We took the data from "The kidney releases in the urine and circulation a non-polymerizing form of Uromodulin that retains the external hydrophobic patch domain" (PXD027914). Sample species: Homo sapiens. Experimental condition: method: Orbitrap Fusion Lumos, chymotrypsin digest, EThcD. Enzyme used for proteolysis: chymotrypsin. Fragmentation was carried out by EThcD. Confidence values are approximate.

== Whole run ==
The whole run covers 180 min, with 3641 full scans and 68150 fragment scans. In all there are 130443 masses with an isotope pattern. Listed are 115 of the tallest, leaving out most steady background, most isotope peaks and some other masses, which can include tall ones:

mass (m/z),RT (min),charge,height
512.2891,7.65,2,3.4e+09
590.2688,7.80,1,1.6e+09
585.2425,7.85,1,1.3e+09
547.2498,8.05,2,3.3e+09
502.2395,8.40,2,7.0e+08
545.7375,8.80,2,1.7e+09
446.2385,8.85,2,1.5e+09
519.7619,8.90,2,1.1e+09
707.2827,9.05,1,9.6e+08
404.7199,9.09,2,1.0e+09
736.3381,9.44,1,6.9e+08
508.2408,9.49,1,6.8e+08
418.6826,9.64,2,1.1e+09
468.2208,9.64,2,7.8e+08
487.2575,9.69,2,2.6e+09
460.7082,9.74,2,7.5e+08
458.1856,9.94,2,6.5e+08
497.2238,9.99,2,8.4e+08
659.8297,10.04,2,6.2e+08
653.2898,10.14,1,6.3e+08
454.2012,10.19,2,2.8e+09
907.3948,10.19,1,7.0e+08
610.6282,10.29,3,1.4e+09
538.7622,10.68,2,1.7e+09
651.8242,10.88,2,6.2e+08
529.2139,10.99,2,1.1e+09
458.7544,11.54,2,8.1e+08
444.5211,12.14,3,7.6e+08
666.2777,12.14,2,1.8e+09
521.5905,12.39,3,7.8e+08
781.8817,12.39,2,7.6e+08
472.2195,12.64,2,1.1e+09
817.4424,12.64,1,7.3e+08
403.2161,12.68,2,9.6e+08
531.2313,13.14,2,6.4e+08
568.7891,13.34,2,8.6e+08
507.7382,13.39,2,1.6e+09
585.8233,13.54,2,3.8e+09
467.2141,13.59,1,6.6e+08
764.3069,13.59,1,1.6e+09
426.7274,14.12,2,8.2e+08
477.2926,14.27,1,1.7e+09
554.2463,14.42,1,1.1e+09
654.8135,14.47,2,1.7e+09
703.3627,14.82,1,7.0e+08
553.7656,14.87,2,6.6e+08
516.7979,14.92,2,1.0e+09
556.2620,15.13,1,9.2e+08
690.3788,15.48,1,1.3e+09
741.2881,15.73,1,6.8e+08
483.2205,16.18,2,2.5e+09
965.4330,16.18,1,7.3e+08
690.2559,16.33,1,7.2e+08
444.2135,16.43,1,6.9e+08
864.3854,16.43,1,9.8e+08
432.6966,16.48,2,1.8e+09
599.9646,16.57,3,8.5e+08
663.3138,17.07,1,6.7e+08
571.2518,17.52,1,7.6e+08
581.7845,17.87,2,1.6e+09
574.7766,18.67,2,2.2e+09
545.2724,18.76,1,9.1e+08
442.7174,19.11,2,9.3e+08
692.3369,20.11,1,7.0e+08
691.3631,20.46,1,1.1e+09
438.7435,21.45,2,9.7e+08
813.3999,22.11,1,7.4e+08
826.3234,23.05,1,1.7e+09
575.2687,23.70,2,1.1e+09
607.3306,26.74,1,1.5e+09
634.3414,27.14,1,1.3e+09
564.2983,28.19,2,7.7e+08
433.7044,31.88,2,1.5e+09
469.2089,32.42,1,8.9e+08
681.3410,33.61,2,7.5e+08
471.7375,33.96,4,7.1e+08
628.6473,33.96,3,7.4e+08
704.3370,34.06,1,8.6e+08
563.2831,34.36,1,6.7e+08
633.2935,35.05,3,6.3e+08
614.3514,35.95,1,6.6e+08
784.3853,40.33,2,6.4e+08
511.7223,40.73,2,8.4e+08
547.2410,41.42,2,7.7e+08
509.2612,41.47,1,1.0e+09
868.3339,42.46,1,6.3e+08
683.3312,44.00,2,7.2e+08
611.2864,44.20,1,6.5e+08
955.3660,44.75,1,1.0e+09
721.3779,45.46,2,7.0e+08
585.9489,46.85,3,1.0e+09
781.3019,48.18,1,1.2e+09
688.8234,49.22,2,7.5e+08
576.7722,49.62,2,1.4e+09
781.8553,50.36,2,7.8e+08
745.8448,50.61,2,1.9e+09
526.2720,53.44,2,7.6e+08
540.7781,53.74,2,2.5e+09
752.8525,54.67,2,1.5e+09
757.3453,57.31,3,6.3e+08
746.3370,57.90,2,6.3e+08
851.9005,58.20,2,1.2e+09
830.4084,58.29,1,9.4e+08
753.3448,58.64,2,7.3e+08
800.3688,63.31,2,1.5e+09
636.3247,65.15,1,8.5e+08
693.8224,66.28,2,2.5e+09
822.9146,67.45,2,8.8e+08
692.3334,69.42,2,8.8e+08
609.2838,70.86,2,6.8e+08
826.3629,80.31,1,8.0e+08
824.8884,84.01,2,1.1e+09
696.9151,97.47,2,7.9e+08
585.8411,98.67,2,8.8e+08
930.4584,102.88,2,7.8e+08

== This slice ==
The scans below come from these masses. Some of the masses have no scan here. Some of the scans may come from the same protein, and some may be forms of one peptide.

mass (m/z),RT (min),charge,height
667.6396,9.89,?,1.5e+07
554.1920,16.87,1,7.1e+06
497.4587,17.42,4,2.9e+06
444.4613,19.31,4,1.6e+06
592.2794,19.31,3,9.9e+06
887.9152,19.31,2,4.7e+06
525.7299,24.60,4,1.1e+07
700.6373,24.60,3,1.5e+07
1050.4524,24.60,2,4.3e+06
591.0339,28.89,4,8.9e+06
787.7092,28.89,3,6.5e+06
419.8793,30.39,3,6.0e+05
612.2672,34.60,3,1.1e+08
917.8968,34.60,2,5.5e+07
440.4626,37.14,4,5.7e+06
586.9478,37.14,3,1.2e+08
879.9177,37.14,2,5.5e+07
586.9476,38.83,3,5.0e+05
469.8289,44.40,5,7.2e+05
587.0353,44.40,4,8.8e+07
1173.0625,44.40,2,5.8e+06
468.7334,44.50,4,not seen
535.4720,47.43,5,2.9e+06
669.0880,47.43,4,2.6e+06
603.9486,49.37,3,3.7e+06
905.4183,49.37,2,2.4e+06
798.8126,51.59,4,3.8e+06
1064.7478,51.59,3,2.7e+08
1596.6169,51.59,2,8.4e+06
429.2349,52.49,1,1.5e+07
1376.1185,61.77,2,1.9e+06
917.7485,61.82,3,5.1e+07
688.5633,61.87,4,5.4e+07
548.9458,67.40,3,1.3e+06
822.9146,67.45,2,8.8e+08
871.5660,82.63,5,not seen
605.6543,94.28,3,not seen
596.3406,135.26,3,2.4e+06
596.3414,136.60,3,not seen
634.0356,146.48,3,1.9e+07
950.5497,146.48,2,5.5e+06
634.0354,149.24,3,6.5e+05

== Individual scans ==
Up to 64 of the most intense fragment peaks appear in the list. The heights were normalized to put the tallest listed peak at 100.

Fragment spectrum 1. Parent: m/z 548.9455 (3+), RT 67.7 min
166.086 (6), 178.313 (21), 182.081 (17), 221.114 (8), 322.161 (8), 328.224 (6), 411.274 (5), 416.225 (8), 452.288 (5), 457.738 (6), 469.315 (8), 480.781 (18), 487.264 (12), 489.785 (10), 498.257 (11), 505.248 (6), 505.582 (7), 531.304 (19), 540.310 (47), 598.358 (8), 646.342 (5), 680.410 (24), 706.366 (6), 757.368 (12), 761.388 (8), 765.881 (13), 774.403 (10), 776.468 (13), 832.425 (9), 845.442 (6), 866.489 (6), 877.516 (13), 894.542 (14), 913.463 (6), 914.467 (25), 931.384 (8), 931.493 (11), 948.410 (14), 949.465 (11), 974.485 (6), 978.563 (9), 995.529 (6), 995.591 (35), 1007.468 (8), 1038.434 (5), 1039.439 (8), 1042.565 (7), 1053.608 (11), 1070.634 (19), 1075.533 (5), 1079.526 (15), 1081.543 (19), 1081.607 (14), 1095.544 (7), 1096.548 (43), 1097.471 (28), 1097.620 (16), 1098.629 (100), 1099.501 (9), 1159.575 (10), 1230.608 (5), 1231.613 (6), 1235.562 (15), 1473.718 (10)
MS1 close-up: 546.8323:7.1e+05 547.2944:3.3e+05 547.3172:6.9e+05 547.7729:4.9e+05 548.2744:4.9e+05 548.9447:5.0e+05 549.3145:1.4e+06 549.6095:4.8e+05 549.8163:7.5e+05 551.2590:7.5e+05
Marked peaks:
328.224	y3
411.274	z4
416.225	c5
487.264	c6
765.881	c15 2+
774.403	c8
845.442	c9
974.485	c10
1075.533	c11
1159.575	z10
1230.608	z11
1231.613	z11+H
1235.562	c12
1473.718	z14+H
Match: VGQGGARMAETC[Carbamidomethyl]VPVL
Conf.: 0.90
Other candidates: -
From: Uromodulin (UMOD, P07911)

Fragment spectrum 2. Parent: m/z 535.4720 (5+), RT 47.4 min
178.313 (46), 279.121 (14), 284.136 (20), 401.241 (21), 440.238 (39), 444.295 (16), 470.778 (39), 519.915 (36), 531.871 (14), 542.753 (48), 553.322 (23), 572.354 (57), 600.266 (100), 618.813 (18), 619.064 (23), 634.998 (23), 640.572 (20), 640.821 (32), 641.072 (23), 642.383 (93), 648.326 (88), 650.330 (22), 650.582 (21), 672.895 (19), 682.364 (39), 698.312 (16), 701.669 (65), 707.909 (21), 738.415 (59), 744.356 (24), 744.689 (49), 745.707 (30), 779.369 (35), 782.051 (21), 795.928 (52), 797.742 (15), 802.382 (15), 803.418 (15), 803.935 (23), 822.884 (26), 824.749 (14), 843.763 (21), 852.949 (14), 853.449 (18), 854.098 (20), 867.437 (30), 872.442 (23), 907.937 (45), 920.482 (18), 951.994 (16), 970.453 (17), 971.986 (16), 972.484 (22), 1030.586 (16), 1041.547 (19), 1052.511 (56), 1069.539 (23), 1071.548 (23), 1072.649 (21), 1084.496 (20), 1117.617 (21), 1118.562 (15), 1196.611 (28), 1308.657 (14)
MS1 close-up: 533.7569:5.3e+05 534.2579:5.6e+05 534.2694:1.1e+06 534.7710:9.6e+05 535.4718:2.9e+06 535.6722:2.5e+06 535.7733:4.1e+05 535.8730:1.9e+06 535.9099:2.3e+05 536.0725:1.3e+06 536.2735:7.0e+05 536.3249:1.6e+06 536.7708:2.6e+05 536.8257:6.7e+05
Marked peaks:
284.136	c2
440.238	c3
444.295	z4
519.915	c13 3+
531.871	parent-H2O 5+
542.753	c9 2+
553.322	c4
572.354	z5
600.266	c10 2+
648.326	c17 3+
672.895	z12 2+
682.364	c5
701.669	c18 3+
738.415	z13 2+
744.356	c19 3+
744.689	c19 3+ 13C
745.707	z20 3+
779.369	c13 2+
782.051	c20 3+
795.928	z14 2+
797.742	z21 3+
803.935	y14 2+
822.884	c14 2+
824.749	c21 3+
852.949	z15 2+
853.449	z15 2+ 13C
907.937	c16 2+
970.453	c8
971.986	c17 2+
972.484	c17 2+ 13C
1030.586	z9
1084.496	c9
1117.617	z10
Match: EHRLEC[Carbamidomethyl]GANDMKVSLGKC[Carbamidomethyl]QLKSL
Conf.: 0.99
Other candidates: -
From: Uromodulin (UMOD, P07911)

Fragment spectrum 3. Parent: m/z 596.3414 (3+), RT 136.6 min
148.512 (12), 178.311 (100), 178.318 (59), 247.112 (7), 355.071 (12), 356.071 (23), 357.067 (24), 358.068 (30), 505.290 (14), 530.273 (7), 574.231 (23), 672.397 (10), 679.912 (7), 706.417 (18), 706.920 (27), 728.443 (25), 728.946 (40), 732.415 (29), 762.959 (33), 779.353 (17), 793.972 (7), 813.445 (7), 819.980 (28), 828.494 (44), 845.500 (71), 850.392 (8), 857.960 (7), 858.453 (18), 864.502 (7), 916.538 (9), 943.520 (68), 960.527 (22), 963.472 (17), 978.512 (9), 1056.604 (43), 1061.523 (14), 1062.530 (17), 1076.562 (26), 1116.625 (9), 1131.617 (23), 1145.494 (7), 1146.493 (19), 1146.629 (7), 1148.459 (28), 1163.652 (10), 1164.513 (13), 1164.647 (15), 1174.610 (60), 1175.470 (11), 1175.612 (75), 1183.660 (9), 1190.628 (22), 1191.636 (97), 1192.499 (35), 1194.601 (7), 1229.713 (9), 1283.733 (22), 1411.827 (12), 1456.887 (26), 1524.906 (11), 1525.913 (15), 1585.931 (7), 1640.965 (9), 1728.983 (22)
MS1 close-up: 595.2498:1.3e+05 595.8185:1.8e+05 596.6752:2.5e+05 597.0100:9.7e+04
Marked peaks:
505.290	z4
672.397	c6
679.912	y11 2+
706.417	c12 2+
706.920	c12 2+ 13C
728.443	z12 2+
728.946	z12 2+ 13C
732.415	z6
762.959	c13 2+
819.980	c14 2+
828.494	c7
845.500	z7
943.520	c8
960.527	z8
1056.604	c9
1116.625	z9
1229.713	z10
1283.733	c11
1411.827	c12
1456.887	z12+H
1524.906	c13
1525.913	c13 13C
1585.931	z13+H
Match: ADEIIIRDLNIKINF
Conf.: 0.99
Other candidates: -
From: Uromodulin (UMOD, P07911)

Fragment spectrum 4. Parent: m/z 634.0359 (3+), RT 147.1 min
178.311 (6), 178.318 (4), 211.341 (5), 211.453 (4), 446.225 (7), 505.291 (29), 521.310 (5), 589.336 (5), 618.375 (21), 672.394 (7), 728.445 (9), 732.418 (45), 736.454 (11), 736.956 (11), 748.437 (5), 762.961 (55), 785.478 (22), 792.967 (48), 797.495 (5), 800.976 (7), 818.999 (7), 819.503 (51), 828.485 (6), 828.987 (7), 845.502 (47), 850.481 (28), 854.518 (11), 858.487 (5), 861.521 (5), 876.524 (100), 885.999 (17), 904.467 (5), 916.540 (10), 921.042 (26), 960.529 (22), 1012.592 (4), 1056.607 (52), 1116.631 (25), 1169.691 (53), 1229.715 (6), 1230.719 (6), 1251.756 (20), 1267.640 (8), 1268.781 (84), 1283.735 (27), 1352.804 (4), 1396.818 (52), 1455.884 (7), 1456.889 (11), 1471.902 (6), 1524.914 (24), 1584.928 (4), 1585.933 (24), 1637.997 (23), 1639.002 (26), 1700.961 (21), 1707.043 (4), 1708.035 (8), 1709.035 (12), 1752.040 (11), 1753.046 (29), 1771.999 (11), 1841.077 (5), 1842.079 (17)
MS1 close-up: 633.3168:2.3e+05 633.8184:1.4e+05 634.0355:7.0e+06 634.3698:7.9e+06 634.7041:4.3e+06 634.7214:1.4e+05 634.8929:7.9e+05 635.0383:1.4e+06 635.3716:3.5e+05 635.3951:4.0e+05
Against scan 3, the neutral mass is about 113.08 Da heavier. The peaks in common include scan 3's z4, z6, z7, z8, z9, z10 and z12 2+. Shifted by that mass: that scan's c6 to 785.478 (c7 here), c8 to 1056.607 (c9 here), c9 to 1169.691 (c10 here), c11 to 1396.818 (c12 here), c12 to 1524.914 (c13 here).
Marked peaks:
446.225	c4
505.291	z4
521.310	y4
618.375	z5
672.394	c6
728.445	z12 2+
732.418	z6
736.454	y12 2+
736.956	y12 2+ 13C
748.437	y6
762.961	c13 2+
785.478	c7
792.967	z13 2+
800.976	y13 2+
819.503	c14 2+
845.502	z7
850.481	z14 2+
858.487	y14 2+
861.521	y7
876.524	c15 2+
885.999	z15 2+
960.529	z8
1056.607	c9
1116.631	z9
1169.691	c10
1229.715	z10
1230.719	z10+H
1283.735	c11
1396.818	c12
1455.884	z12
1456.889	z12+H
1471.902	y12
1524.914	c13
1584.928	z13
1585.933	z13+H
1637.997	c14
1639.002	c14 13C
1700.961	z14+H
1752.040	c15
1771.999	z15+H
Match: LADEIIIRDLNIKINF
Conf.: 0.99
Other candidates: -
From: Uromodulin (UMOD, P07911)

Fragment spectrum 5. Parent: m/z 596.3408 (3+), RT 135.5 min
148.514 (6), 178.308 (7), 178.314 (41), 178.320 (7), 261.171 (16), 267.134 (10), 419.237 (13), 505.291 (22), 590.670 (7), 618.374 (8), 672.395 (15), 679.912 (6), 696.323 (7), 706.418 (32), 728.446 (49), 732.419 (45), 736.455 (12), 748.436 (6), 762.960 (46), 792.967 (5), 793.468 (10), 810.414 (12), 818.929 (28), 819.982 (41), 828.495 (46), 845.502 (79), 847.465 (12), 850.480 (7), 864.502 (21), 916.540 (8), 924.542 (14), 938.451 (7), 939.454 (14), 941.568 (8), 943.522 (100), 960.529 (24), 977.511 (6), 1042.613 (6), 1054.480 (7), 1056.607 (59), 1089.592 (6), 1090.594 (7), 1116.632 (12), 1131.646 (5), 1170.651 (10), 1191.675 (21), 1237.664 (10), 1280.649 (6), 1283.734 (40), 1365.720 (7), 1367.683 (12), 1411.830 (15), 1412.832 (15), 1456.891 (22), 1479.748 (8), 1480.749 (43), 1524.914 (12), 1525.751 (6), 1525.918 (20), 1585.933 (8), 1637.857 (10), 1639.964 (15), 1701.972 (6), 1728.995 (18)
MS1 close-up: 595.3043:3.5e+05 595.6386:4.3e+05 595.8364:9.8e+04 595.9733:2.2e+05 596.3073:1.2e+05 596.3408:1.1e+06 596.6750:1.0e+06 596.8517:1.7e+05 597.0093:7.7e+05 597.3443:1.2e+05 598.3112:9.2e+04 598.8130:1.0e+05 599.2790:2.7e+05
Same precursor as scan 3. Shared peaks include scan 3's c14 2+, y11 2+, z4, z6, z7, z8, z9 and z12 2+.
Marked peaks:
505.291	z4
590.670	parent-NH3 3+
618.374	z5
672.395	c6
679.912	y11 2+
706.418	c12 2+
728.446	z12 2+
732.419	z6
736.455	y12 2+
748.436	y6
762.960	c13 2+
792.967	z13 2+
793.468	z13 2+ 13C
819.982	c14 2+
828.495	c7
845.502	z7
850.480	z14 2+
943.522	c8
960.529	z8
1056.607	c9
1116.632	z9
1170.651	c10
1283.734	c11
1411.830	c12
1412.832	c12 13C
1456.891	z12+H
1524.914	c13
1525.918	c13 13C
1585.933	z13+H
Match: ADEIIIRDLNIKINF
Conf.: 0.99
Other candidates: -
From: Uromodulin (UMOD, P07911)

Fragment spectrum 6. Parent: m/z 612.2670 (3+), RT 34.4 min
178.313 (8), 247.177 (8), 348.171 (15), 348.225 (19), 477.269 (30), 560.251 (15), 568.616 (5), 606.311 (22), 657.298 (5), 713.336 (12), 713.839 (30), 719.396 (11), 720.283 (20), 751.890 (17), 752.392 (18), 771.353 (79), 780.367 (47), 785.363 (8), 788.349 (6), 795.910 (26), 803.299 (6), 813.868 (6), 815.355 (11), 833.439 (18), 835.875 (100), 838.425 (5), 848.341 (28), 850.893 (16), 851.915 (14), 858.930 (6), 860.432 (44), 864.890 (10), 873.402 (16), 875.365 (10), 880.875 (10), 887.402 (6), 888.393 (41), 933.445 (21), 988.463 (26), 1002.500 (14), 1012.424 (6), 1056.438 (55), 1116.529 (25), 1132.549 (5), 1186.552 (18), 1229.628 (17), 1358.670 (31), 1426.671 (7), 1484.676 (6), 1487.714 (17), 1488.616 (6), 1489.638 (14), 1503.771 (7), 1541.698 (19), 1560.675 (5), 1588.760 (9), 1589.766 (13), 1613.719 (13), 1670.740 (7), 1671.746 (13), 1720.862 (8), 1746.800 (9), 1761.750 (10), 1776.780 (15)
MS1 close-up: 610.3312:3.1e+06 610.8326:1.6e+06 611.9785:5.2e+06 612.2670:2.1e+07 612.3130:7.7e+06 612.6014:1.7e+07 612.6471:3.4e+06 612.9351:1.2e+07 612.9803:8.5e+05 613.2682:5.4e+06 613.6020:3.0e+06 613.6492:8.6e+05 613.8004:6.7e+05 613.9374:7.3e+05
Marked peaks:
348.171	c3
560.251	c5
657.298	c11 2+
713.839	c12 2+
720.283	c6
771.353	c13 2+
780.367	z6
788.349	y13 2+
835.875	c14 2+
848.341	c7
933.445	y7
988.463	z8
1056.438	c9
1116.529	z9
1132.549	y9
1426.671	c12
1489.638	z12+H
1541.698	c13
1560.675	z13+H
1670.740	c14
1671.746	c14 13C
Match: VC[Carbamidomethyl]ADPC[Carbamidomethyl]QAHRTLDEY
Conf.: 0.99
Other candidates: -
From: Uromodulin (UMOD, P07911)

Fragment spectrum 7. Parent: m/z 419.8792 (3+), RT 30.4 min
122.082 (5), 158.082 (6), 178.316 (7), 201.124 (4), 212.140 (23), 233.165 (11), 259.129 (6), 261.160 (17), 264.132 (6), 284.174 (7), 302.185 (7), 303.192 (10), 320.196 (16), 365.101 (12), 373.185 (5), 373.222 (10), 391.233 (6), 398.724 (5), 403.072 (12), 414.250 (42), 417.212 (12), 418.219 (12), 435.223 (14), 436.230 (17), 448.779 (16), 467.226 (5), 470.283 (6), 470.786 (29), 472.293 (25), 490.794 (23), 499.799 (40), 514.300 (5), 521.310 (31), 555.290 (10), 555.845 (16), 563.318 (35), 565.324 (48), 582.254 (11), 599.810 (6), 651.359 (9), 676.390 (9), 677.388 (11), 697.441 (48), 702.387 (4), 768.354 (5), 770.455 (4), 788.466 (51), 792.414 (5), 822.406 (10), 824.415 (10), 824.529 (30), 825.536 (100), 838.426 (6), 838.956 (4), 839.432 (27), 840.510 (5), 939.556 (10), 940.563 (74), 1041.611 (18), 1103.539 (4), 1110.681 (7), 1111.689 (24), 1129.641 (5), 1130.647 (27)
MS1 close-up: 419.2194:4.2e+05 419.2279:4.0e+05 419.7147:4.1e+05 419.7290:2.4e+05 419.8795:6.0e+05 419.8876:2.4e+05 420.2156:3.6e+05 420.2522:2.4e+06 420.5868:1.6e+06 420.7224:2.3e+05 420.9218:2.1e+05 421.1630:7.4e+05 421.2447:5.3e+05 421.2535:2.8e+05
Marked peaks:
467.226	c4
555.290	c10 2+
582.254	c5
677.388	z6
768.354	c7
792.414	z7
Match: TNYADSVKGRF
Conf.: 0.80
Other candidates: anything else (prob. 0.20)
From: Immunoglobulin heavy variable 3-11 (IGHV3-11, P01762), if the peptide is right

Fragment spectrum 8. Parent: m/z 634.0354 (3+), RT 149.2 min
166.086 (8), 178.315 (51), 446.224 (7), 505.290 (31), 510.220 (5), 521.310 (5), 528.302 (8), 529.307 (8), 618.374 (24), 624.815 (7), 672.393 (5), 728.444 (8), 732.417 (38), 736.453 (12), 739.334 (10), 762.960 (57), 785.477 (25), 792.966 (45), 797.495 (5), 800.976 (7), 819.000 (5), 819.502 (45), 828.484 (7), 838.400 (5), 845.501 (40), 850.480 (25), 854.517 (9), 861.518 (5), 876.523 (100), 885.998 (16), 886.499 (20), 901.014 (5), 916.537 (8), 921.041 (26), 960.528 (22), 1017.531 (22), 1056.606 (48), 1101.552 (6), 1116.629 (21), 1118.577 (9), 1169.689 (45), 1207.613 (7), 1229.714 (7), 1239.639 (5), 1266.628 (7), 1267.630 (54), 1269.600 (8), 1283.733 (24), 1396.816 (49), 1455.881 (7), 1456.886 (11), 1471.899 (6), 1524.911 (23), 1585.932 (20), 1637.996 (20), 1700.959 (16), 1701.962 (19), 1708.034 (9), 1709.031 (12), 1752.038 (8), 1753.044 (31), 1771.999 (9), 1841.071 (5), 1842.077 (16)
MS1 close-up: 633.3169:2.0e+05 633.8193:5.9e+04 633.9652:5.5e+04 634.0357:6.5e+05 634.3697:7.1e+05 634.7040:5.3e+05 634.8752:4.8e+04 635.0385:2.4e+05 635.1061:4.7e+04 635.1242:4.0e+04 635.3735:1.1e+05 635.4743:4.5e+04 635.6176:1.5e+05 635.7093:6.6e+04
Same precursor as scan 4, but 2 min later. The peaks in common include that scan's z8, z9, z10, z12, z12 2+, z13 2+, z14 2+ and z15 2+.
Marked peaks:
166.086	y1
446.224	c4
505.290	z4
521.310	y4
618.374	z5
672.393	c6
728.444	z12 2+
732.417	z6
736.453	y12 2+
762.960	c13 2+
785.477	c7
792.966	z13 2+
800.976	y13 2+
819.502	c14 2+
845.501	z7
850.480	z14 2+
861.518	y7
876.523	c15 2+
885.998	z15 2+
886.499	z15 2+ 13C
960.528	z8
1056.606	c9
1116.629	z9
1169.689	c10
1229.714	z10
1283.733	c11
1396.816	c12
1455.881	z12
1456.886	z12+H
1471.899	y12
1524.911	c13
1585.932	z13+H
1637.996	c14
1700.959	z14+H
1701.962	z14+H 13C
1752.038	c15
1771.999	z15+H
Match: LADEIIIRDLNIKINF
Conf.: 0.99
Other candidates: -
From: Uromodulin (UMOD, P07911)

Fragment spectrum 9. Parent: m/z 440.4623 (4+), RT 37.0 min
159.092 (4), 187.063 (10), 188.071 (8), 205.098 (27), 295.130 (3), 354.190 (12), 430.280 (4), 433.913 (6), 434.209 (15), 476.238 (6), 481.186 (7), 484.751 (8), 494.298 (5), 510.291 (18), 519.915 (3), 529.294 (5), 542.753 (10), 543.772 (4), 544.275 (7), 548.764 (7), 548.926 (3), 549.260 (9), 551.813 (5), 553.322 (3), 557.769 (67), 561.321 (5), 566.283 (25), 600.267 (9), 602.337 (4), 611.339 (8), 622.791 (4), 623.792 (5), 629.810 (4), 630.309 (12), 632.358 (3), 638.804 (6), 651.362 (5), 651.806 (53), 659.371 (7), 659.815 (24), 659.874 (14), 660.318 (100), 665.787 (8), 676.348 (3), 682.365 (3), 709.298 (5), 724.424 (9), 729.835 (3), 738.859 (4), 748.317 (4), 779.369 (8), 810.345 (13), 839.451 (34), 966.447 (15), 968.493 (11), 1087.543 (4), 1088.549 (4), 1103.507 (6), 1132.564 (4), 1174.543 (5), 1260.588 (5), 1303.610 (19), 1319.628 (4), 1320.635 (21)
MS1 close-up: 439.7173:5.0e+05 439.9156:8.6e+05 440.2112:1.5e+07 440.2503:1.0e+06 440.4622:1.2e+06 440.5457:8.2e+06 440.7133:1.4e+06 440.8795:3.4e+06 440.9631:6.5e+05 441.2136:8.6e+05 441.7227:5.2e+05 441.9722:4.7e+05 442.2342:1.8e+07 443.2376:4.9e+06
Compared with scan 2, this peptide measures about 914.50 Da lighter. The peaks in common include scan 2's c4, c5, c9 2+, c10 2+, c13 2+ and c13 3+.
Marked peaks:
430.280	z4
519.915	c13 3+
542.753	c9 2+
548.926	c14 3+
553.322	c4
561.321	z5
600.267	c10 2+
659.815	y12-H2O 2+
665.787	c11 2+
676.348	z6
682.365	c5
729.835	c12 2+
738.859	z13 2+
779.369	c13 2+
Match: EHRLEC[Carbamidomethyl]GANDMKVSL
Conf.: 0.90
Other candidates: -
From: Uromodulin (UMOD, P07911)

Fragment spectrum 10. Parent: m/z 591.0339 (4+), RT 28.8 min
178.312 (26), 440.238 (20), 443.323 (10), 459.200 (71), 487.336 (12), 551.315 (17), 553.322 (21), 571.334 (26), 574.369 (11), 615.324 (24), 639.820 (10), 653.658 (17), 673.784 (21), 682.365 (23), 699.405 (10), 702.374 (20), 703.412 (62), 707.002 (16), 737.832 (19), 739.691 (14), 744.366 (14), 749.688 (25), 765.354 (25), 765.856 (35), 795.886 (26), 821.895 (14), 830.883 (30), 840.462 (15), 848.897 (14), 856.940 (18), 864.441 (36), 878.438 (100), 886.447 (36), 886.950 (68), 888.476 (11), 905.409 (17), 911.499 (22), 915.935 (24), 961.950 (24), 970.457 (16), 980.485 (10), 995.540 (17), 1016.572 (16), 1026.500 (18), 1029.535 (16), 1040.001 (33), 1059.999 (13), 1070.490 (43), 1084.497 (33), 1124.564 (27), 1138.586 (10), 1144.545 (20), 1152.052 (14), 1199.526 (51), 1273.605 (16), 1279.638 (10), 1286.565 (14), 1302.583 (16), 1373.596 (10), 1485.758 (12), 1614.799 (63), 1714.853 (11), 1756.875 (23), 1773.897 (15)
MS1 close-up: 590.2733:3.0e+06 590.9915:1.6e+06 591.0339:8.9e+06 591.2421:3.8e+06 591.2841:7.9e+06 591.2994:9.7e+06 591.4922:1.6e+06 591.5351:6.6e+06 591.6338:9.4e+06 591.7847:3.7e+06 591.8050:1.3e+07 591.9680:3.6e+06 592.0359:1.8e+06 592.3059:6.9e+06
Compared with scan 2, the neutral mass is about 312.22 Da lighter. Recurring here: that scan's c3, c4, c5, c8 and c9. Moved by the same mass, divided by the ion's charge: scan 2's z14 2+ to 639.820 (z11 2+ here).
Marked peaks:
440.238	c3
553.322	c4
639.820	z11 2+
653.658	c17 3+
673.784	c11 2+
682.365	c5
702.374	z6
707.002	c18 3+
737.832	c12 2+
749.688	c19 3+
830.883	c14 2+
848.897	y15 2+
888.476	z8
905.409	z16 2+
915.935	c16 2+
961.950	z17 2+
970.457	c8
1016.572	z9
1040.001	z18 2+
1059.999	c18 2+
1084.497	c9
1199.526	c10
1279.638	z11+H
Match: EHRLEC[Carbamidomethyl]GANDM[Oxidation]KVSLGKC[Carbamidomethyl]QL
Conf.: 0.99
Other candidates: -
From: Uromodulin (UMOD, P07911)

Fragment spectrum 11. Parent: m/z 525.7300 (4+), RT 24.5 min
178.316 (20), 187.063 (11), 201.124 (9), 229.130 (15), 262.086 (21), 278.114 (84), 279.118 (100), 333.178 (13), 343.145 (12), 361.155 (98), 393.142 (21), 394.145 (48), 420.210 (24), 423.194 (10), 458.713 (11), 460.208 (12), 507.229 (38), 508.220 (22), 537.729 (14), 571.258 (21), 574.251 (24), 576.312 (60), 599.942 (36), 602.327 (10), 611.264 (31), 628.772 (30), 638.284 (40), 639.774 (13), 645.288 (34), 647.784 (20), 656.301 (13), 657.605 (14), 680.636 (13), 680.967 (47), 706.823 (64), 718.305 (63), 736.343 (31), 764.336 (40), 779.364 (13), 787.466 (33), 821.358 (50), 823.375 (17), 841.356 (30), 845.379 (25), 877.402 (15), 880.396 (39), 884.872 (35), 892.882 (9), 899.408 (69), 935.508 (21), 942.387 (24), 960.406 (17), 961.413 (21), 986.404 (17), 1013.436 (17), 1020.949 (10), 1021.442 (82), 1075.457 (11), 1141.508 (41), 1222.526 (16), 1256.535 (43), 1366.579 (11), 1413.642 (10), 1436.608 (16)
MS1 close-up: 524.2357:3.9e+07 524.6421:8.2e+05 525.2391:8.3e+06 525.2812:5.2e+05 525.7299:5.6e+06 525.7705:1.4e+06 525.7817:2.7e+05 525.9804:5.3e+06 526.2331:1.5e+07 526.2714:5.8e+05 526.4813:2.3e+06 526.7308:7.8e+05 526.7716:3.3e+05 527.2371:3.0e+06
Marked peaks:
201.124	b2
333.178	c3
420.210	c4
423.194	z6 2+
460.208	z3
537.729	z8 2+
571.258	c10 2+
574.251	z4
576.312	c5
599.942	c15 3+
611.264	z9 2+
628.772	c11 2+
638.284	c16 3+
639.774	z10 2+
647.784	y10 2+
657.605	z16 3+
706.823	c12 2+
736.343	c6
764.336	c13 2+
821.358	c14 2+
823.375	c7
841.356	z13 2+
845.379	z6
880.396	c8
884.872	z14 2+
892.882	y14 2+
899.408	c15 2+
942.387	z15 2+
960.406	z7
961.413	z7+H
1075.457	z8+H
1141.508	c10
1222.526	z9+H
1256.535	c11
1366.579	z11+H
Match: LSDSRC[Carbamidomethyl]SGFNDRDNRDW
Conf.: 0.99
Other candidates: -
From: Uromodulin (UMOD, P07911)

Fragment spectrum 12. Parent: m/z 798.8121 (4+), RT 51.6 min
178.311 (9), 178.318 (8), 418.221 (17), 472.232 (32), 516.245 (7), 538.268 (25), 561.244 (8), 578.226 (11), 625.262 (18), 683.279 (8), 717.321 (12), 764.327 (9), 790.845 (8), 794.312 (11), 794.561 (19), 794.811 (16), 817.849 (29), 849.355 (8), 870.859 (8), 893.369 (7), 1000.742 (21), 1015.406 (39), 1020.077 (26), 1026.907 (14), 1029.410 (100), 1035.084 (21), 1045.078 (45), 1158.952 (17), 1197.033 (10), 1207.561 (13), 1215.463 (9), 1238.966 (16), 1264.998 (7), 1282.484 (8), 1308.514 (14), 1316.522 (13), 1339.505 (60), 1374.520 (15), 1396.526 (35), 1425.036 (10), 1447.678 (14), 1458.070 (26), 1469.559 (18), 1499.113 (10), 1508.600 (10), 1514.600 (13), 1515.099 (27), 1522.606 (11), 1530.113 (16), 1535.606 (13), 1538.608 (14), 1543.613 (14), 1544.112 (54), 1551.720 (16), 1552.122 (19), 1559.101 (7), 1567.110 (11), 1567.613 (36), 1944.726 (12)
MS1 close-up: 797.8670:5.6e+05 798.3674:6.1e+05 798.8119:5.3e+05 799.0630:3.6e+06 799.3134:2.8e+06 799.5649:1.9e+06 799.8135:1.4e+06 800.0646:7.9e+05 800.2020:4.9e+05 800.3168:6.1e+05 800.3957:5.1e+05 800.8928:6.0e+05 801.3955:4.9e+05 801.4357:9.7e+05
Marked peaks:
418.221	y3
516.245	z4
578.226	c5
625.262	z10 2+
717.321	z6
764.327	c7
790.845	y13 2+
794.312	parent-H2O 4+
794.561	parent-NH3 4+
794.811	parent-NH3 4+ 13C
870.859	y14 2+
893.369	c8
1158.952	y19 2+
1215.463	z20 2+
1238.966	c21 2+
1264.998	z21 2+
1282.484	c22 2+
1308.514	z22 2+
1316.522	y22 2+
1339.505	c23 2+
1396.526	c24 2+
1425.036	c25 2+
1458.070	z25 2+
1469.559	c13
1508.600	z26 2+
1944.726	c17
Match: C[Carbamidomethyl]TDPSSVEGTC[Carbamidomethyl]EEC[Carbamidomethyl]SIDEDC[Carbamidomethyl]KSNNGRW
Conf.: 0.99
Other candidates: -
From: Uromodulin (UMOD, P07911)

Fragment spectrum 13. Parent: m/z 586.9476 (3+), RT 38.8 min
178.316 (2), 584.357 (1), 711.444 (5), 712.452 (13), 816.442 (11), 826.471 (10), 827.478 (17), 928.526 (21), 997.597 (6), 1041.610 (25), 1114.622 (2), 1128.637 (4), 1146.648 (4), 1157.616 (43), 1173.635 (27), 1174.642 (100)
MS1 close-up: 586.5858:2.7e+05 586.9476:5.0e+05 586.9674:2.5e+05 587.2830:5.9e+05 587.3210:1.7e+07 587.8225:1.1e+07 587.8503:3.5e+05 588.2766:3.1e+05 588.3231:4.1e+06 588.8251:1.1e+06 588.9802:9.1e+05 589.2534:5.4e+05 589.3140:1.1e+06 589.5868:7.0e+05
Marked peaks: nothing assigned
Match: EHRLEC[Carbamidomethyl]GANDMKVSL
Conf.: 0.60
Other candidates: anything else (prob. 0.40)
From: Uromodulin (UMOD, P07911), if the peptide is right

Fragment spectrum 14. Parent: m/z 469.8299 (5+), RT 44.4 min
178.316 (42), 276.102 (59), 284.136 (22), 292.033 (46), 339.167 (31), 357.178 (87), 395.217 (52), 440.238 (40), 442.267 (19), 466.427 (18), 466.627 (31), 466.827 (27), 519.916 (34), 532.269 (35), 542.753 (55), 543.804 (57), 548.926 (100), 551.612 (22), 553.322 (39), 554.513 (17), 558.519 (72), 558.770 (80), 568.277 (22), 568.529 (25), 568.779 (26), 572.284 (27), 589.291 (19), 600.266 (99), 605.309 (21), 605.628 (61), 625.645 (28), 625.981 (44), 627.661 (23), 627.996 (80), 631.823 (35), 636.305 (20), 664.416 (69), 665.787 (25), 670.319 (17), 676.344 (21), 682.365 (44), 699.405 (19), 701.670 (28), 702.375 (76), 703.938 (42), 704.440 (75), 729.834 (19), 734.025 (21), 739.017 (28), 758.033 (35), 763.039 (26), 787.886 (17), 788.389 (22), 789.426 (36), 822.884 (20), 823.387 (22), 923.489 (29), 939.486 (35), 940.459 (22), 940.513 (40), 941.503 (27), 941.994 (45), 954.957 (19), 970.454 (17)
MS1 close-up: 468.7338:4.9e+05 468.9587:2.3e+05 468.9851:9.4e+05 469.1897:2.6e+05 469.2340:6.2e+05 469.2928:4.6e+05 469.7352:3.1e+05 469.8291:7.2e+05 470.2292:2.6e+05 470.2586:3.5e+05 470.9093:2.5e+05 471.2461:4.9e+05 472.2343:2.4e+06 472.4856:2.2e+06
Against scan 10, this peptide measures about 15.99 Da lighter. The peaks in common include that scan's c3, c4, c5, c8 and z6. Shifted by that mass, divided by the ion's charge: that scan's c11 2+ to 665.787, c12 2+ to 729.834, c14 2+ to 822.884, c18 3+ to 701.670, z11 2+ to 631.823.
Marked peaks:
284.136	c2
395.217	a3
440.238	c3
466.427	parent-NH3 5+
466.627	parent-NH3 5+ 13C
466.827	parent-NH3 5+ 13C2
519.916	c13 3+
532.269	z4
542.753	c9 2+
548.926	c14 3+
553.322	c4
589.291	z5
600.266	c10 2+
605.309	y5
605.628	c16 3+
631.823	z11 2+
636.305	z17 3+
665.787	c11 2+
682.365	c5
701.670	c18 3+
702.375	z6
729.834	c12 2+
734.025	z19 3+
822.884	c14 2+
823.387	c14 2+ 13C
954.957	b17-NH3 2+
970.454	c8
Match: EHRLEC[Carbamidomethyl]GANDMKVSLGKC[Carbamidomethyl]QL
Conf.: 0.99
Other candidates: -
From: Uromodulin (UMOD, P07911)

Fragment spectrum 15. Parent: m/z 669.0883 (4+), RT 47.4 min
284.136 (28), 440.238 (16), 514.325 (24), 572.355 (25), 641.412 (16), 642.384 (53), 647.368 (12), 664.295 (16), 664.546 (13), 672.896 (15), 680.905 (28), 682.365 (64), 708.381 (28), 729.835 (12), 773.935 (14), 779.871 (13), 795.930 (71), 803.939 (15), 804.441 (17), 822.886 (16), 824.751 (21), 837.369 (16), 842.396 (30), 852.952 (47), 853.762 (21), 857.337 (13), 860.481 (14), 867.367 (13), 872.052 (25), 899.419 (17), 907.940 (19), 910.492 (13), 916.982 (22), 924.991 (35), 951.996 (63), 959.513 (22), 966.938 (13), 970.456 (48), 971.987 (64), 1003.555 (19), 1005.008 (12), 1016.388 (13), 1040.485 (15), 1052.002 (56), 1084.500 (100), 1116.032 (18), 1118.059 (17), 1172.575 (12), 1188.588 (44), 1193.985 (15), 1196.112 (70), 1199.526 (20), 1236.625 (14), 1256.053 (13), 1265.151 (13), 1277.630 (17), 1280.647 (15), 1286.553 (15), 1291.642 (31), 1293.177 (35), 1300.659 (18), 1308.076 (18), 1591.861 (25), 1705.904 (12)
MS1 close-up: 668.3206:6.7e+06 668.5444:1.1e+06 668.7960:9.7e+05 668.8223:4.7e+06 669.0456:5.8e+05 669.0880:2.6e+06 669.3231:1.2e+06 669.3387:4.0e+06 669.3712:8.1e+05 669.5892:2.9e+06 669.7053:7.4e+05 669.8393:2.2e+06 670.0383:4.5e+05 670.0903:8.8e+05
The same neutral mass as scan 2, in a different charge state and at about the same time. Shared peaks include scan 2's c16 2+, c17 2+, c21 3+, y14 2+, z5, z12 2+, z14 2+ and z15 2+.
Marked peaks:
284.136	c2
440.238	c3
572.355	z5
672.896	z12 2+
680.905	y12 2+
682.365	c5
729.835	c12 2+
795.930	z14 2+
803.939	y14 2+
804.441	y14 2+ 13C
822.886	c14 2+
824.751	c21 3+
842.396	c6
852.952	z15 2+
853.762	c22 3+
860.481	z7
899.419	c7
907.940	c16 2+
916.982	z17 2+
924.991	y17 2+
970.456	c8
971.987	c17 2+
1005.008	y18 2+
1052.002	c18 2+
1084.500	c9
1116.032	c19 2+
1118.059	z20 2+
1172.575	c20 2+
1196.112	z21 2+
1199.526	c10
1236.625	c21 2+
1591.861	z14+H
1705.904	z15+H
Match: EHRLEC[Carbamidomethyl]GANDMKVSLGKC[Carbamidomethyl]QLKSL
Conf.: 0.99
Other candidates: -
From: Uromodulin (UMOD, P07911)

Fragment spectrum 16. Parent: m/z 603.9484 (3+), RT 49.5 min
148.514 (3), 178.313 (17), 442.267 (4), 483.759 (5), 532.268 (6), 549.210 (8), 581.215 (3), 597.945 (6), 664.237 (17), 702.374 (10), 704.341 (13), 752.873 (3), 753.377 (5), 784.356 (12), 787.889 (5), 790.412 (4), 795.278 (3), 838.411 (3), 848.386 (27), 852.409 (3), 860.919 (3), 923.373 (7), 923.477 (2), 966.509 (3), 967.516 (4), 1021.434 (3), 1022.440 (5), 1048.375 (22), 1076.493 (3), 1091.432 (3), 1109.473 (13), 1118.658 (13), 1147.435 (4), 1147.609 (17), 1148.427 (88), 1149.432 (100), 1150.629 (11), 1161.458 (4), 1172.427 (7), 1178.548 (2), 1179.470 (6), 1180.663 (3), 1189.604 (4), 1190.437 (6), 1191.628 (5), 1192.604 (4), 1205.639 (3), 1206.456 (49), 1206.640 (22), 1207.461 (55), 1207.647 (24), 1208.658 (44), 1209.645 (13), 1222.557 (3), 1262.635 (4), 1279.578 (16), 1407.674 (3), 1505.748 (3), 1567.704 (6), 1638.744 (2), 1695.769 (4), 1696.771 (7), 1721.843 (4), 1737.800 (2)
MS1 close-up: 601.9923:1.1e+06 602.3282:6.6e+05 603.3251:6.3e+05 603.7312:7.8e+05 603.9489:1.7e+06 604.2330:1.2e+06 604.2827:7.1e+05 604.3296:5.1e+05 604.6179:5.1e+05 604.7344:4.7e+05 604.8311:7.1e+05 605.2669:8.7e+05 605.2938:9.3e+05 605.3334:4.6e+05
Marked peaks:
532.268	z4
549.210	c5
597.945	parent-H2O 3+
664.237	c6
702.374	z6
704.341	c13 2+
752.873	z14 2+
753.377	z14 2+ 13C
784.356	c14 2+
790.412	z7+H
795.278	c7
848.386	c15 2+
923.373	c8
1021.434	c9-H
1022.440	c9
1109.473	c10
1147.609	z10
1222.557	c11
1262.635	z11
1279.578	c12
1407.674	c13
1505.748	z14+H
1567.704	c14
1695.769	c15
1696.771	c15 13C
Match: EC[Carbamidomethyl]GANDMKVSLGKC[Carbamidomethyl]QL
Conf.: 0.99
Other candidates: -
From: Uromodulin (UMOD, P07911)

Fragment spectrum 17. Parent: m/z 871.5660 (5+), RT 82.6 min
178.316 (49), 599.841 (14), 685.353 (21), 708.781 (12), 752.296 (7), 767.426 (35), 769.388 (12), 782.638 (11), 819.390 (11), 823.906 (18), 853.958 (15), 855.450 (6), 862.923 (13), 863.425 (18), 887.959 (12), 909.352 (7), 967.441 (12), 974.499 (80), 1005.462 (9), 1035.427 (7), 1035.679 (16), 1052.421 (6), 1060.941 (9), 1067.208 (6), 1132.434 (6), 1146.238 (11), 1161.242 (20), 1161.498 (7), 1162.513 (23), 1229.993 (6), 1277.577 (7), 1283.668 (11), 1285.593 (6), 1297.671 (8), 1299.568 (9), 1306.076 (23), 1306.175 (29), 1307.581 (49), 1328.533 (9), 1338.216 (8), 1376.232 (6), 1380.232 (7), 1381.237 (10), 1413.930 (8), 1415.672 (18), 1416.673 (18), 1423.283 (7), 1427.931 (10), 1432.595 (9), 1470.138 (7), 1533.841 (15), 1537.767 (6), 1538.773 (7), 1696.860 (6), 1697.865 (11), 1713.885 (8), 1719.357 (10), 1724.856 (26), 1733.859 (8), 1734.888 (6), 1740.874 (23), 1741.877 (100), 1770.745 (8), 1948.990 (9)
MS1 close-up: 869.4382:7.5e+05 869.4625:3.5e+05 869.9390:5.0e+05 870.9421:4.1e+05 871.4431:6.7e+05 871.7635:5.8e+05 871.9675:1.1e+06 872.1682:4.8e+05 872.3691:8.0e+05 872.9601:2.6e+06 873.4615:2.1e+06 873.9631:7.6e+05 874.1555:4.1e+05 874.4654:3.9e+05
Marked peaks:
708.781	c12 2+
752.296	c13 2+
909.352	c16 2+
1005.462	y18 2+
1229.993	c22 2+
1277.577	y23 2+
1380.232	c37 3+
1413.930	c38 3+
1470.138	z27 2+
Match: RGDGWHC[Carbamidomethyl]EC[Carbamidomethyl]SPGSC[Carbamidomethyl]GPGLDC[Carbamidomethyl]VPEGDALVC[Carbamidomethyl]ADPC[Carbamidomethyl]QAHRTL
Conf.: 0.60
Other candidates: anything else (prob. 0.40)
From: Uromodulin (UMOD, P07911), if the peptide is right

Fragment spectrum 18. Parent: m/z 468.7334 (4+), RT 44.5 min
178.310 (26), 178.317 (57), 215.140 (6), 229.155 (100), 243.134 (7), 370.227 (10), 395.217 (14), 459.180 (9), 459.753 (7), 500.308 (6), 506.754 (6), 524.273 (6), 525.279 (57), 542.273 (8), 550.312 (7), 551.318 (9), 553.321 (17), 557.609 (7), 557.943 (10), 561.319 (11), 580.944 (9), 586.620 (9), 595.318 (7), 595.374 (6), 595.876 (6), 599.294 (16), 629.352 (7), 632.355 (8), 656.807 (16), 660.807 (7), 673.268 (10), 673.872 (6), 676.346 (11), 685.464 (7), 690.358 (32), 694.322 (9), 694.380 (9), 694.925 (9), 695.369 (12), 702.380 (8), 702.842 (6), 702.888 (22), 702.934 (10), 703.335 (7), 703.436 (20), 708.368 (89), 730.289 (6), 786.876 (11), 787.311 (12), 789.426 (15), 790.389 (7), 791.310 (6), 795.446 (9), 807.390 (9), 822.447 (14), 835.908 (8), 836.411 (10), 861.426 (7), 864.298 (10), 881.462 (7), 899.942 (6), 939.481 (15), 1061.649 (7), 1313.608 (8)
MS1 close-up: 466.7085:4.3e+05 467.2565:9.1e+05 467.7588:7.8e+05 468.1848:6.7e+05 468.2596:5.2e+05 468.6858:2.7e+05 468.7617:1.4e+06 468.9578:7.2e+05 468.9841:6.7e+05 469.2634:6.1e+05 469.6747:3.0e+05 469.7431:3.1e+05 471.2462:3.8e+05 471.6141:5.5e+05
Relative to scan 9, the neutral mass is about 113.08 Da heavier. Shared peaks include scan 9's z5 and z6. Moved by the same mass, divided by the ion's charge: scan 9's c5 to 795.446 (c6 here), c9 2+ to 599.294 (c10 2+ here), c10 2+ to 656.807 (c11 2+ here), c13 2+ to 835.908 (c14 2+ here), c13 3+ to 557.609 (c14 3+ here).
Marked peaks:
215.140	a2
243.134	b2
506.754	c8 2+
542.273	c9 2+
553.321	c4
557.609	c14 3+
557.943	c14 3+ 13C
561.319	z5
580.944	b15 3+
586.620	c15 3+
599.294	c10 2+
632.355	b5-NH3
656.807	c11 2+
660.807	z12 2+
676.346	z6
790.389	z7
795.446	c6
807.390	z14 2+
835.908	c14 2+
836.411	c14 2+ 13C
861.426	z8
Match: LEHRLEC[Carbamidomethyl]GANDMKVSL
Conf.: 0.99
Other candidates: -
From: Uromodulin (UMOD, P07911)

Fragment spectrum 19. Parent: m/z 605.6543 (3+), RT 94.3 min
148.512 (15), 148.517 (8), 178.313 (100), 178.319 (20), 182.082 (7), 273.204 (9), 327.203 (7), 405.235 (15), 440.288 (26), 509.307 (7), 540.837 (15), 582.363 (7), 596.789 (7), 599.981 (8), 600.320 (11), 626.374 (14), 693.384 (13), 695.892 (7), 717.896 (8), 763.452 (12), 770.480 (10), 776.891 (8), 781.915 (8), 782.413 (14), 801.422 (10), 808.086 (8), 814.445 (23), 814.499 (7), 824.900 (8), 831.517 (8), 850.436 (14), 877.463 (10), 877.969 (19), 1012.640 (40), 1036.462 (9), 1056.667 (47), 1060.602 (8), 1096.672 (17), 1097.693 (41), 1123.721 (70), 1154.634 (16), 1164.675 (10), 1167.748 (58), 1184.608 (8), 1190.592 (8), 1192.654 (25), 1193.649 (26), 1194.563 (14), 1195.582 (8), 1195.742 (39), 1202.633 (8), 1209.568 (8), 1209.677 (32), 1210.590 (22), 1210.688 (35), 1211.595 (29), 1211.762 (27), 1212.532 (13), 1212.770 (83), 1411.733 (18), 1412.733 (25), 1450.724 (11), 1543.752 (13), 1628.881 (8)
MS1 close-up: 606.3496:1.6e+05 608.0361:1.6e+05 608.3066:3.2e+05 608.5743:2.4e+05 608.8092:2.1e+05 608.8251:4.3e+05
Marked peaks: nothing assigned
Match: none found

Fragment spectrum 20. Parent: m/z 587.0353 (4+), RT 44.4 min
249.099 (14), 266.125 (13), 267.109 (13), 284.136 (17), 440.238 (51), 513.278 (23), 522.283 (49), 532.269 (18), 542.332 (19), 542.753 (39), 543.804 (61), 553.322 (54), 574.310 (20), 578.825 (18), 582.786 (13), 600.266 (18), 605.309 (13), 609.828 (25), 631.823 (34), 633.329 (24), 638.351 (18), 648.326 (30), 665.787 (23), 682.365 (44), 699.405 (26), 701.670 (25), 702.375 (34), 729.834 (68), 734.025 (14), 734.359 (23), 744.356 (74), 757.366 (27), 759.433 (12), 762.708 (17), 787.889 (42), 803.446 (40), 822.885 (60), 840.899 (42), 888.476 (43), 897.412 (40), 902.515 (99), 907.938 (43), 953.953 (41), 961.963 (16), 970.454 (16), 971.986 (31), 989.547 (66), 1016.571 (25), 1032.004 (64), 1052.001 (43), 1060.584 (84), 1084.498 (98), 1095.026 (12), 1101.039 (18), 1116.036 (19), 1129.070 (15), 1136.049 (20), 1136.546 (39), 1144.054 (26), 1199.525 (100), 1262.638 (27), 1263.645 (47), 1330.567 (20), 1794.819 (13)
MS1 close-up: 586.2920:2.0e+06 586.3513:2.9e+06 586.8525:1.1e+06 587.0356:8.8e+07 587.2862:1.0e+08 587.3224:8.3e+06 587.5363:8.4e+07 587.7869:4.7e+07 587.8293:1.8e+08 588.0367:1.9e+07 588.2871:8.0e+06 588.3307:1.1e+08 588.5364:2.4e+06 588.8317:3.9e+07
The same neutral mass as scan 14, at another charge and at about the same time. Shared peaks include that scan's c12 2+, c14 2+, c18 3+, y5, z4, z6, z11 2+ and z19 3+.
Marked peaks:
249.099	b2-H2O
267.109	b2
284.136	c2
440.238	c3
532.269	z4
542.753	c9 2+
553.322	c4
574.310	z10 2+
600.266	c10 2+
605.309	y5
631.823	z11 2+
648.326	c17 3+
665.787	c11 2+
682.365	c5
701.670	c18 3+
702.375	z6
729.834	c12 2+
734.025	z19 3+
734.359	z19 3+ 13C
744.356	c19 3+
822.885	c14 2+
840.899	y15 2+
888.476	z8
897.412	z16 2+
907.938	c16 2+
953.953	z17 2+
961.963	y17 2+
970.454	c8
971.986	c17 2+
1016.571	z9
1032.004	z18 2+
1052.001	c18 2+
1084.498	c9
1116.036	c19 2+
1199.525	c10
1262.638	z11
1263.645	z11+H
1330.567	c11
1794.819	z16+H
Match: EHRLEC[Carbamidomethyl]GANDMKVSLGKC[Carbamidomethyl]QL
Conf.: 0.99
Other candidates: -
From: Uromodulin (UMOD, P07911)

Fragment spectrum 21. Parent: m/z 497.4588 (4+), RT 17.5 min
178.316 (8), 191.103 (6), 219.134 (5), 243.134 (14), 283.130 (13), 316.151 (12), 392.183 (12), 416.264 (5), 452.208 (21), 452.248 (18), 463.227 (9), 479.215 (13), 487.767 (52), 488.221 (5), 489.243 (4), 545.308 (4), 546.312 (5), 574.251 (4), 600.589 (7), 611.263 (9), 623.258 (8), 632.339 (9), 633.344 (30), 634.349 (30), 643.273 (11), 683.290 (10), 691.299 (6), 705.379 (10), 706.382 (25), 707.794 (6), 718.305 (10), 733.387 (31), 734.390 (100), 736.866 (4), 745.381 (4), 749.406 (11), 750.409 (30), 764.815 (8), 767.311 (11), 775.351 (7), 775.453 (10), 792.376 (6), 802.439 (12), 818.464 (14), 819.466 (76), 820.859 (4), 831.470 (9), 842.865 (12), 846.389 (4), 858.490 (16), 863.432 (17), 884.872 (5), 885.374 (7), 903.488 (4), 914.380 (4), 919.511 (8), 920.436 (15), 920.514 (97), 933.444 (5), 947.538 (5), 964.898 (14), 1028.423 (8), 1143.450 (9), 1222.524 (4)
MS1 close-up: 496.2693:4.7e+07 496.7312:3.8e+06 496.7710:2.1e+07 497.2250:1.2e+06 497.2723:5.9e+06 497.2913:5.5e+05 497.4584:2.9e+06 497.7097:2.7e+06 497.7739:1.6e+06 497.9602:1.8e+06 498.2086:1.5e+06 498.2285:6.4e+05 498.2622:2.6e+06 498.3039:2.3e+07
Relative to scan 11, this peptide measures about 113.08 Da lighter. Shared peaks include that scan's z4, z9 2+ and z14 2+. Moved by the same mass: that scan's c5 to 463.227 (c4 here), c6 to 623.258 (c5 here), c8 to 767.311 (c7 here), c10 to 1028.423 (c9 here), c11 to 1143.450 (c10 here).
Marked peaks:
463.227	c4
574.251	z4
600.589	c15 3+
611.263	z9 2+
623.258	c5
683.290	z11 2+
691.299	y11 2+
707.794	c12 2+
764.815	c13 2+
767.311	c7
842.865	c14 2+
846.389	z6+H
884.872	z14 2+
885.374	z14 2+ 13C
914.380	c8
1028.423	c9
1143.450	c10
1222.524	z9+H
Match: SDSRC[Carbamidomethyl]SGFNDRDNRDW
Conf.: 0.90
Other candidates: -
From: Uromodulin (UMOD, P07911)

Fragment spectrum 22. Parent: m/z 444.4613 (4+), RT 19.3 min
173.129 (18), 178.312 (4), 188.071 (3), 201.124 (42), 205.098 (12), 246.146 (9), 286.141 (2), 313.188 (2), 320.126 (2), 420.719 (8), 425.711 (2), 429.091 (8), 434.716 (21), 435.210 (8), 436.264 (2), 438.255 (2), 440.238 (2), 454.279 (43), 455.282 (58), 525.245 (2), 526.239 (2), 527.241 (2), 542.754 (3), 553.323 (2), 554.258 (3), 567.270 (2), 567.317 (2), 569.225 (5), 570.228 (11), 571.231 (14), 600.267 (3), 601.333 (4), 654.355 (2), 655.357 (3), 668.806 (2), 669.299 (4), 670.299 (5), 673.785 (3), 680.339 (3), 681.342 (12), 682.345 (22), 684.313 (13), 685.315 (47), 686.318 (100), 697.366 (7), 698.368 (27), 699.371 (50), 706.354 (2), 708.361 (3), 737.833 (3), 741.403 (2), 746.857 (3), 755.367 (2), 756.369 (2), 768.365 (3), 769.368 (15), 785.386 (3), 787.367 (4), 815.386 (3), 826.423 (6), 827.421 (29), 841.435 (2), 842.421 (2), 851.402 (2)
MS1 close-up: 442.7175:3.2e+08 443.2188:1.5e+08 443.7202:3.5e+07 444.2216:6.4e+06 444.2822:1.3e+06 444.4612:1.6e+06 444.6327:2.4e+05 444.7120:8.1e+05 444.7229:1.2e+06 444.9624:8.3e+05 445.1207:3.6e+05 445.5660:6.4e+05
Against scan 9, this peptide measures about 16.00 Da heavier. The peaks in common include that scan's c4, c9 2+ and c10 2+. Shifted by that mass, divided by the ion's charge: scan 9's c11 2+ to 673.785, c12 2+ to 737.833, c13 2+ to 787.367, c13 3+ to 525.245, c14 3+ to 554.258.
Marked peaks:
201.124	y2-H2O
440.238	c3
525.245	c13 3+
542.754	c9 2+
553.323	c4
554.258	c14 3+
600.267	c10 2+
668.806	z12 2+
673.785	c11 2+
708.361	y6
737.833	c12 2+
746.857	z13 2+
787.367	c13 2+
815.386	z14 2+
Match: EHRLEC[Carbamidomethyl]GANDM[Oxidation]KVSL
Conf.: 0.90
Other candidates: -
From: Uromodulin (UMOD, P07911)

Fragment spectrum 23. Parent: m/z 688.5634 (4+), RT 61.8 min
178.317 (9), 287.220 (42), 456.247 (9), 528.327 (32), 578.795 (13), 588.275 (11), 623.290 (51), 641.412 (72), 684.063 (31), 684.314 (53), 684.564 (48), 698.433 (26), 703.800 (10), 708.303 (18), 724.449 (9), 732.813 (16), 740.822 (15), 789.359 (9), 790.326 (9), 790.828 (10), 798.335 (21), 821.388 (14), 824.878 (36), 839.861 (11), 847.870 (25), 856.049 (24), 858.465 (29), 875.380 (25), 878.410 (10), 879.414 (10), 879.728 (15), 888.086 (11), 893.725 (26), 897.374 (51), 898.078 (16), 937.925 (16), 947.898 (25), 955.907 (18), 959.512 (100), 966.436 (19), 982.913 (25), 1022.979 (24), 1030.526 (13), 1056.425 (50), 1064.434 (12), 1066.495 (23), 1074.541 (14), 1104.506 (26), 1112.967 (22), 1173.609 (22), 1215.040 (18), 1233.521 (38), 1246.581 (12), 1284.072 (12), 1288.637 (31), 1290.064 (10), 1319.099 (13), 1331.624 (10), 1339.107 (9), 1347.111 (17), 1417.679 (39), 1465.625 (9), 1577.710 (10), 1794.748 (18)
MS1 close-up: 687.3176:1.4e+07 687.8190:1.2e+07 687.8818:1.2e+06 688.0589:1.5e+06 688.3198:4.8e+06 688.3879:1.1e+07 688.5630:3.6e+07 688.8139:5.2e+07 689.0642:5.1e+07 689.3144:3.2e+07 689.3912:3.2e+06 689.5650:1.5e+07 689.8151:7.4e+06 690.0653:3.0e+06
Marked peaks:
287.220	c2
528.327	c5
578.795	b11 2+
588.275	z11 2+
641.412	c6
684.063	parent-H2O 4+
684.314	parent-NH3 4+
684.564	parent-NH3 4+ 13C
698.433	c7
708.303	z6
732.813	z13 2+
740.822	y13 2+
789.359	c14 2+
790.326	z14 2+
790.828	z14 2+ 13C
798.335	y14 2+
821.388	z7
824.878	c15 2+
839.861	z15 2+
847.870	y15 2+
856.049	c23 3+
858.465	c8
878.410	z8
879.414	z8+H
879.728	c24 3+
897.374	z16 2+
937.925	c17 2+
947.898	z17 2+
955.907	y17 2+
959.512	c9
966.436	c18 2+
1022.979	c19 2+
1056.425	z19 2+
1064.434	y19 2+
1066.495	c20 2+
1074.541	c10
1104.506	z10
1112.967	z20 2+
1173.609	c11
1215.040	c22 2+
1233.521	z23 2+
1288.637	c12
1290.064	z24 2+
1319.099	c24 2+
1417.679	c13
1465.625	z13+H
1577.710	c14
1794.748	z16+H
Match: RLSPGLGC[Carbamidomethyl]TDVDEC[Carbamidomethyl]AEPGLSHC[Carbamidomethyl]HAL
Conf.: 0.99
Other candidates: -
From: Uromodulin (UMOD, P07911)

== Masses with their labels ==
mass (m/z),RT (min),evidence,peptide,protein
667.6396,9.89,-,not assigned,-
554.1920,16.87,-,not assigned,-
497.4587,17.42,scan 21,SDSRC[Carbamidomethyl]SGFNDRDNRDW,UMOD
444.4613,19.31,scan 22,EHRLEC[Carbamidomethyl]GANDM[Oxidation]KVSL,UMOD
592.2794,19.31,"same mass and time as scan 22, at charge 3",EHRLEC[Carbamidomethyl]GANDM[Oxidation]KVSL,UMOD
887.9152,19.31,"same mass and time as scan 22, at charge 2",EHRLEC[Carbamidomethyl]GANDM[Oxidation]KVSL,UMOD
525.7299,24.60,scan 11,LSDSRC[Carbamidomethyl]SGFNDRDNRDW,UMOD
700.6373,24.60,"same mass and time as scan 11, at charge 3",LSDSRC[Carbamidomethyl]SGFNDRDNRDW,UMOD
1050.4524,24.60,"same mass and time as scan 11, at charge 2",LSDSRC[Carbamidomethyl]SGFNDRDNRDW,UMOD
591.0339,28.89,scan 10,EHRLEC[Carbamidomethyl]GANDM[Oxidation]KVSLGKC[Carbamidomethyl]QL,UMOD
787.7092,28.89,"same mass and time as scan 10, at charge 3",EHRLEC[Carbamidomethyl]GANDM[Oxidation]KVSLGKC[Carbamidomethyl]QL,UMOD
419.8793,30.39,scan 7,TNYADSVKGRF (uncertain),"IGHV3-11, if the peptide is right"
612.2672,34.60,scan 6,VC[Carbamidomethyl]ADPC[Carbamidomethyl]QAHRTLDEY,UMOD
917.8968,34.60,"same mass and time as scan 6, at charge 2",VC[Carbamidomethyl]ADPC[Carbamidomethyl]QAHRTLDEY,UMOD
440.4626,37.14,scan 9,EHRLEC[Carbamidomethyl]GANDMKVSL,UMOD
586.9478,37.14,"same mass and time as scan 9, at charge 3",EHRLEC[Carbamidomethyl]GANDMKVSL,UMOD
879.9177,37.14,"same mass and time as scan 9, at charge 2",EHRLEC[Carbamidomethyl]GANDMKVSL,UMOD
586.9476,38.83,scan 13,EHRLEC[Carbamidomethyl]GANDMKVSL (uncertain),"UMOD, if the peptide is right"
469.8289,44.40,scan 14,EHRLEC[Carbamidomethyl]GANDMKVSLGKC[Carbamidomethyl]QL,UMOD
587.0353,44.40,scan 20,EHRLEC[Carbamidomethyl]GANDMKVSLGKC[Carbamidomethyl]QL,UMOD
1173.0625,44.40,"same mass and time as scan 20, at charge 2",EHRLEC[Carbamidomethyl]GANDMKVSLGKC[Carbamidomethyl]QL,UMOD
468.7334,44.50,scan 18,LEHRLEC[Carbamidomethyl]GANDMKVSL,UMOD
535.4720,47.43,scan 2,EHRLEC[Carbamidomethyl]GANDMKVSLGKC[Carbamidomethyl]QLKSL,UMOD
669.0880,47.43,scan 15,EHRLEC[Carbamidomethyl]GANDMKVSLGKC[Carbamidomethyl]QLKSL,UMOD
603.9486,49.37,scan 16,EC[Carbamidomethyl]GANDMKVSLGKC[Carbamidomethyl]QL,UMOD
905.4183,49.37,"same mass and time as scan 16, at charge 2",EC[Carbamidomethyl]GANDMKVSLGKC[Carbamidomethyl]QL,UMOD
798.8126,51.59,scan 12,C[Carbamidomethyl]TDPSSVEGTC[Carbamidomethyl]EEC[Carbamidomethyl]SIDEDC[Carbamidomethyl]KSNNGRW,UMOD
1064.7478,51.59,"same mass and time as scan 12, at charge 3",C[Carbamidomethyl]TDPSSVEGTC[Carbamidomethyl]EEC[Carbamidomethyl]SIDEDC[Carbamidomethyl]KSNNGRW,UMOD
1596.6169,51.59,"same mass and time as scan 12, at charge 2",C[Carbamidomethyl]TDPSSVEGTC[Carbamidomethyl]EEC[Carbamidomethyl]SIDEDC[Carbamidomethyl]KSNNGRW,UMOD
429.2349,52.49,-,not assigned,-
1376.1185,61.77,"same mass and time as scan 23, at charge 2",RLSPGLGC[Carbamidomethyl]TDVDEC[Carbamidomethyl]AEPGLSHC[Carbamidomethyl]HAL,UMOD
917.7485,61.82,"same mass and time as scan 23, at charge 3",RLSPGLGC[Carbamidomethyl]TDVDEC[Carbamidomethyl]AEPGLSHC[Carbamidomethyl]HAL,UMOD
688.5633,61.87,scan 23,RLSPGLGC[Carbamidomethyl]TDVDEC[Carbamidomethyl]AEPGLSHC[Carbamidomethyl]HAL,UMOD
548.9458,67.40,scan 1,VGQGGARMAETC[Carbamidomethyl]VPVL,UMOD
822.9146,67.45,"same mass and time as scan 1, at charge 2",VGQGGARMAETC[Carbamidomethyl]VPVL,UMOD
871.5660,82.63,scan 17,RGDGWHC[Carbamidomethyl]EC[Carbamidomethyl]SPGSC[Carbamidomethyl]GPGLDC[Carbamidomethyl]VPEGDALVC[Carbamidomethyl]ADPC[Carbamidomethyl]QAHRTL (uncertain),"UMOD, if the peptide is right"
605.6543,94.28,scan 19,not assigned,-
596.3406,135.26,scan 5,ADEIIIRDLNIKINF,UMOD
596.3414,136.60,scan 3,ADEIIIRDLNIKINF,UMOD
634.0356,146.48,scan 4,LADEIIIRDLNIKINF,UMOD
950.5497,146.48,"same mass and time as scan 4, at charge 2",LADEIIIRDLNIKINF,UMOD
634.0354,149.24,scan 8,LADEIIIRDLNIKINF,UMOD

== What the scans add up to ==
- Scans 1, 2, 3, 4, 5, 6, 8, 9, 10, 11, 12, 14, 15, 16, 18, 20, 21, 22 and 23: 13 peptides of Uromodulin (UMOD, P07911). These scans cover residues 99-123, 169-183, 206-221, 287-313, 329-352, 361-377 and 408-423 of its 640 residues. Scans 13 and 17 may belong here too.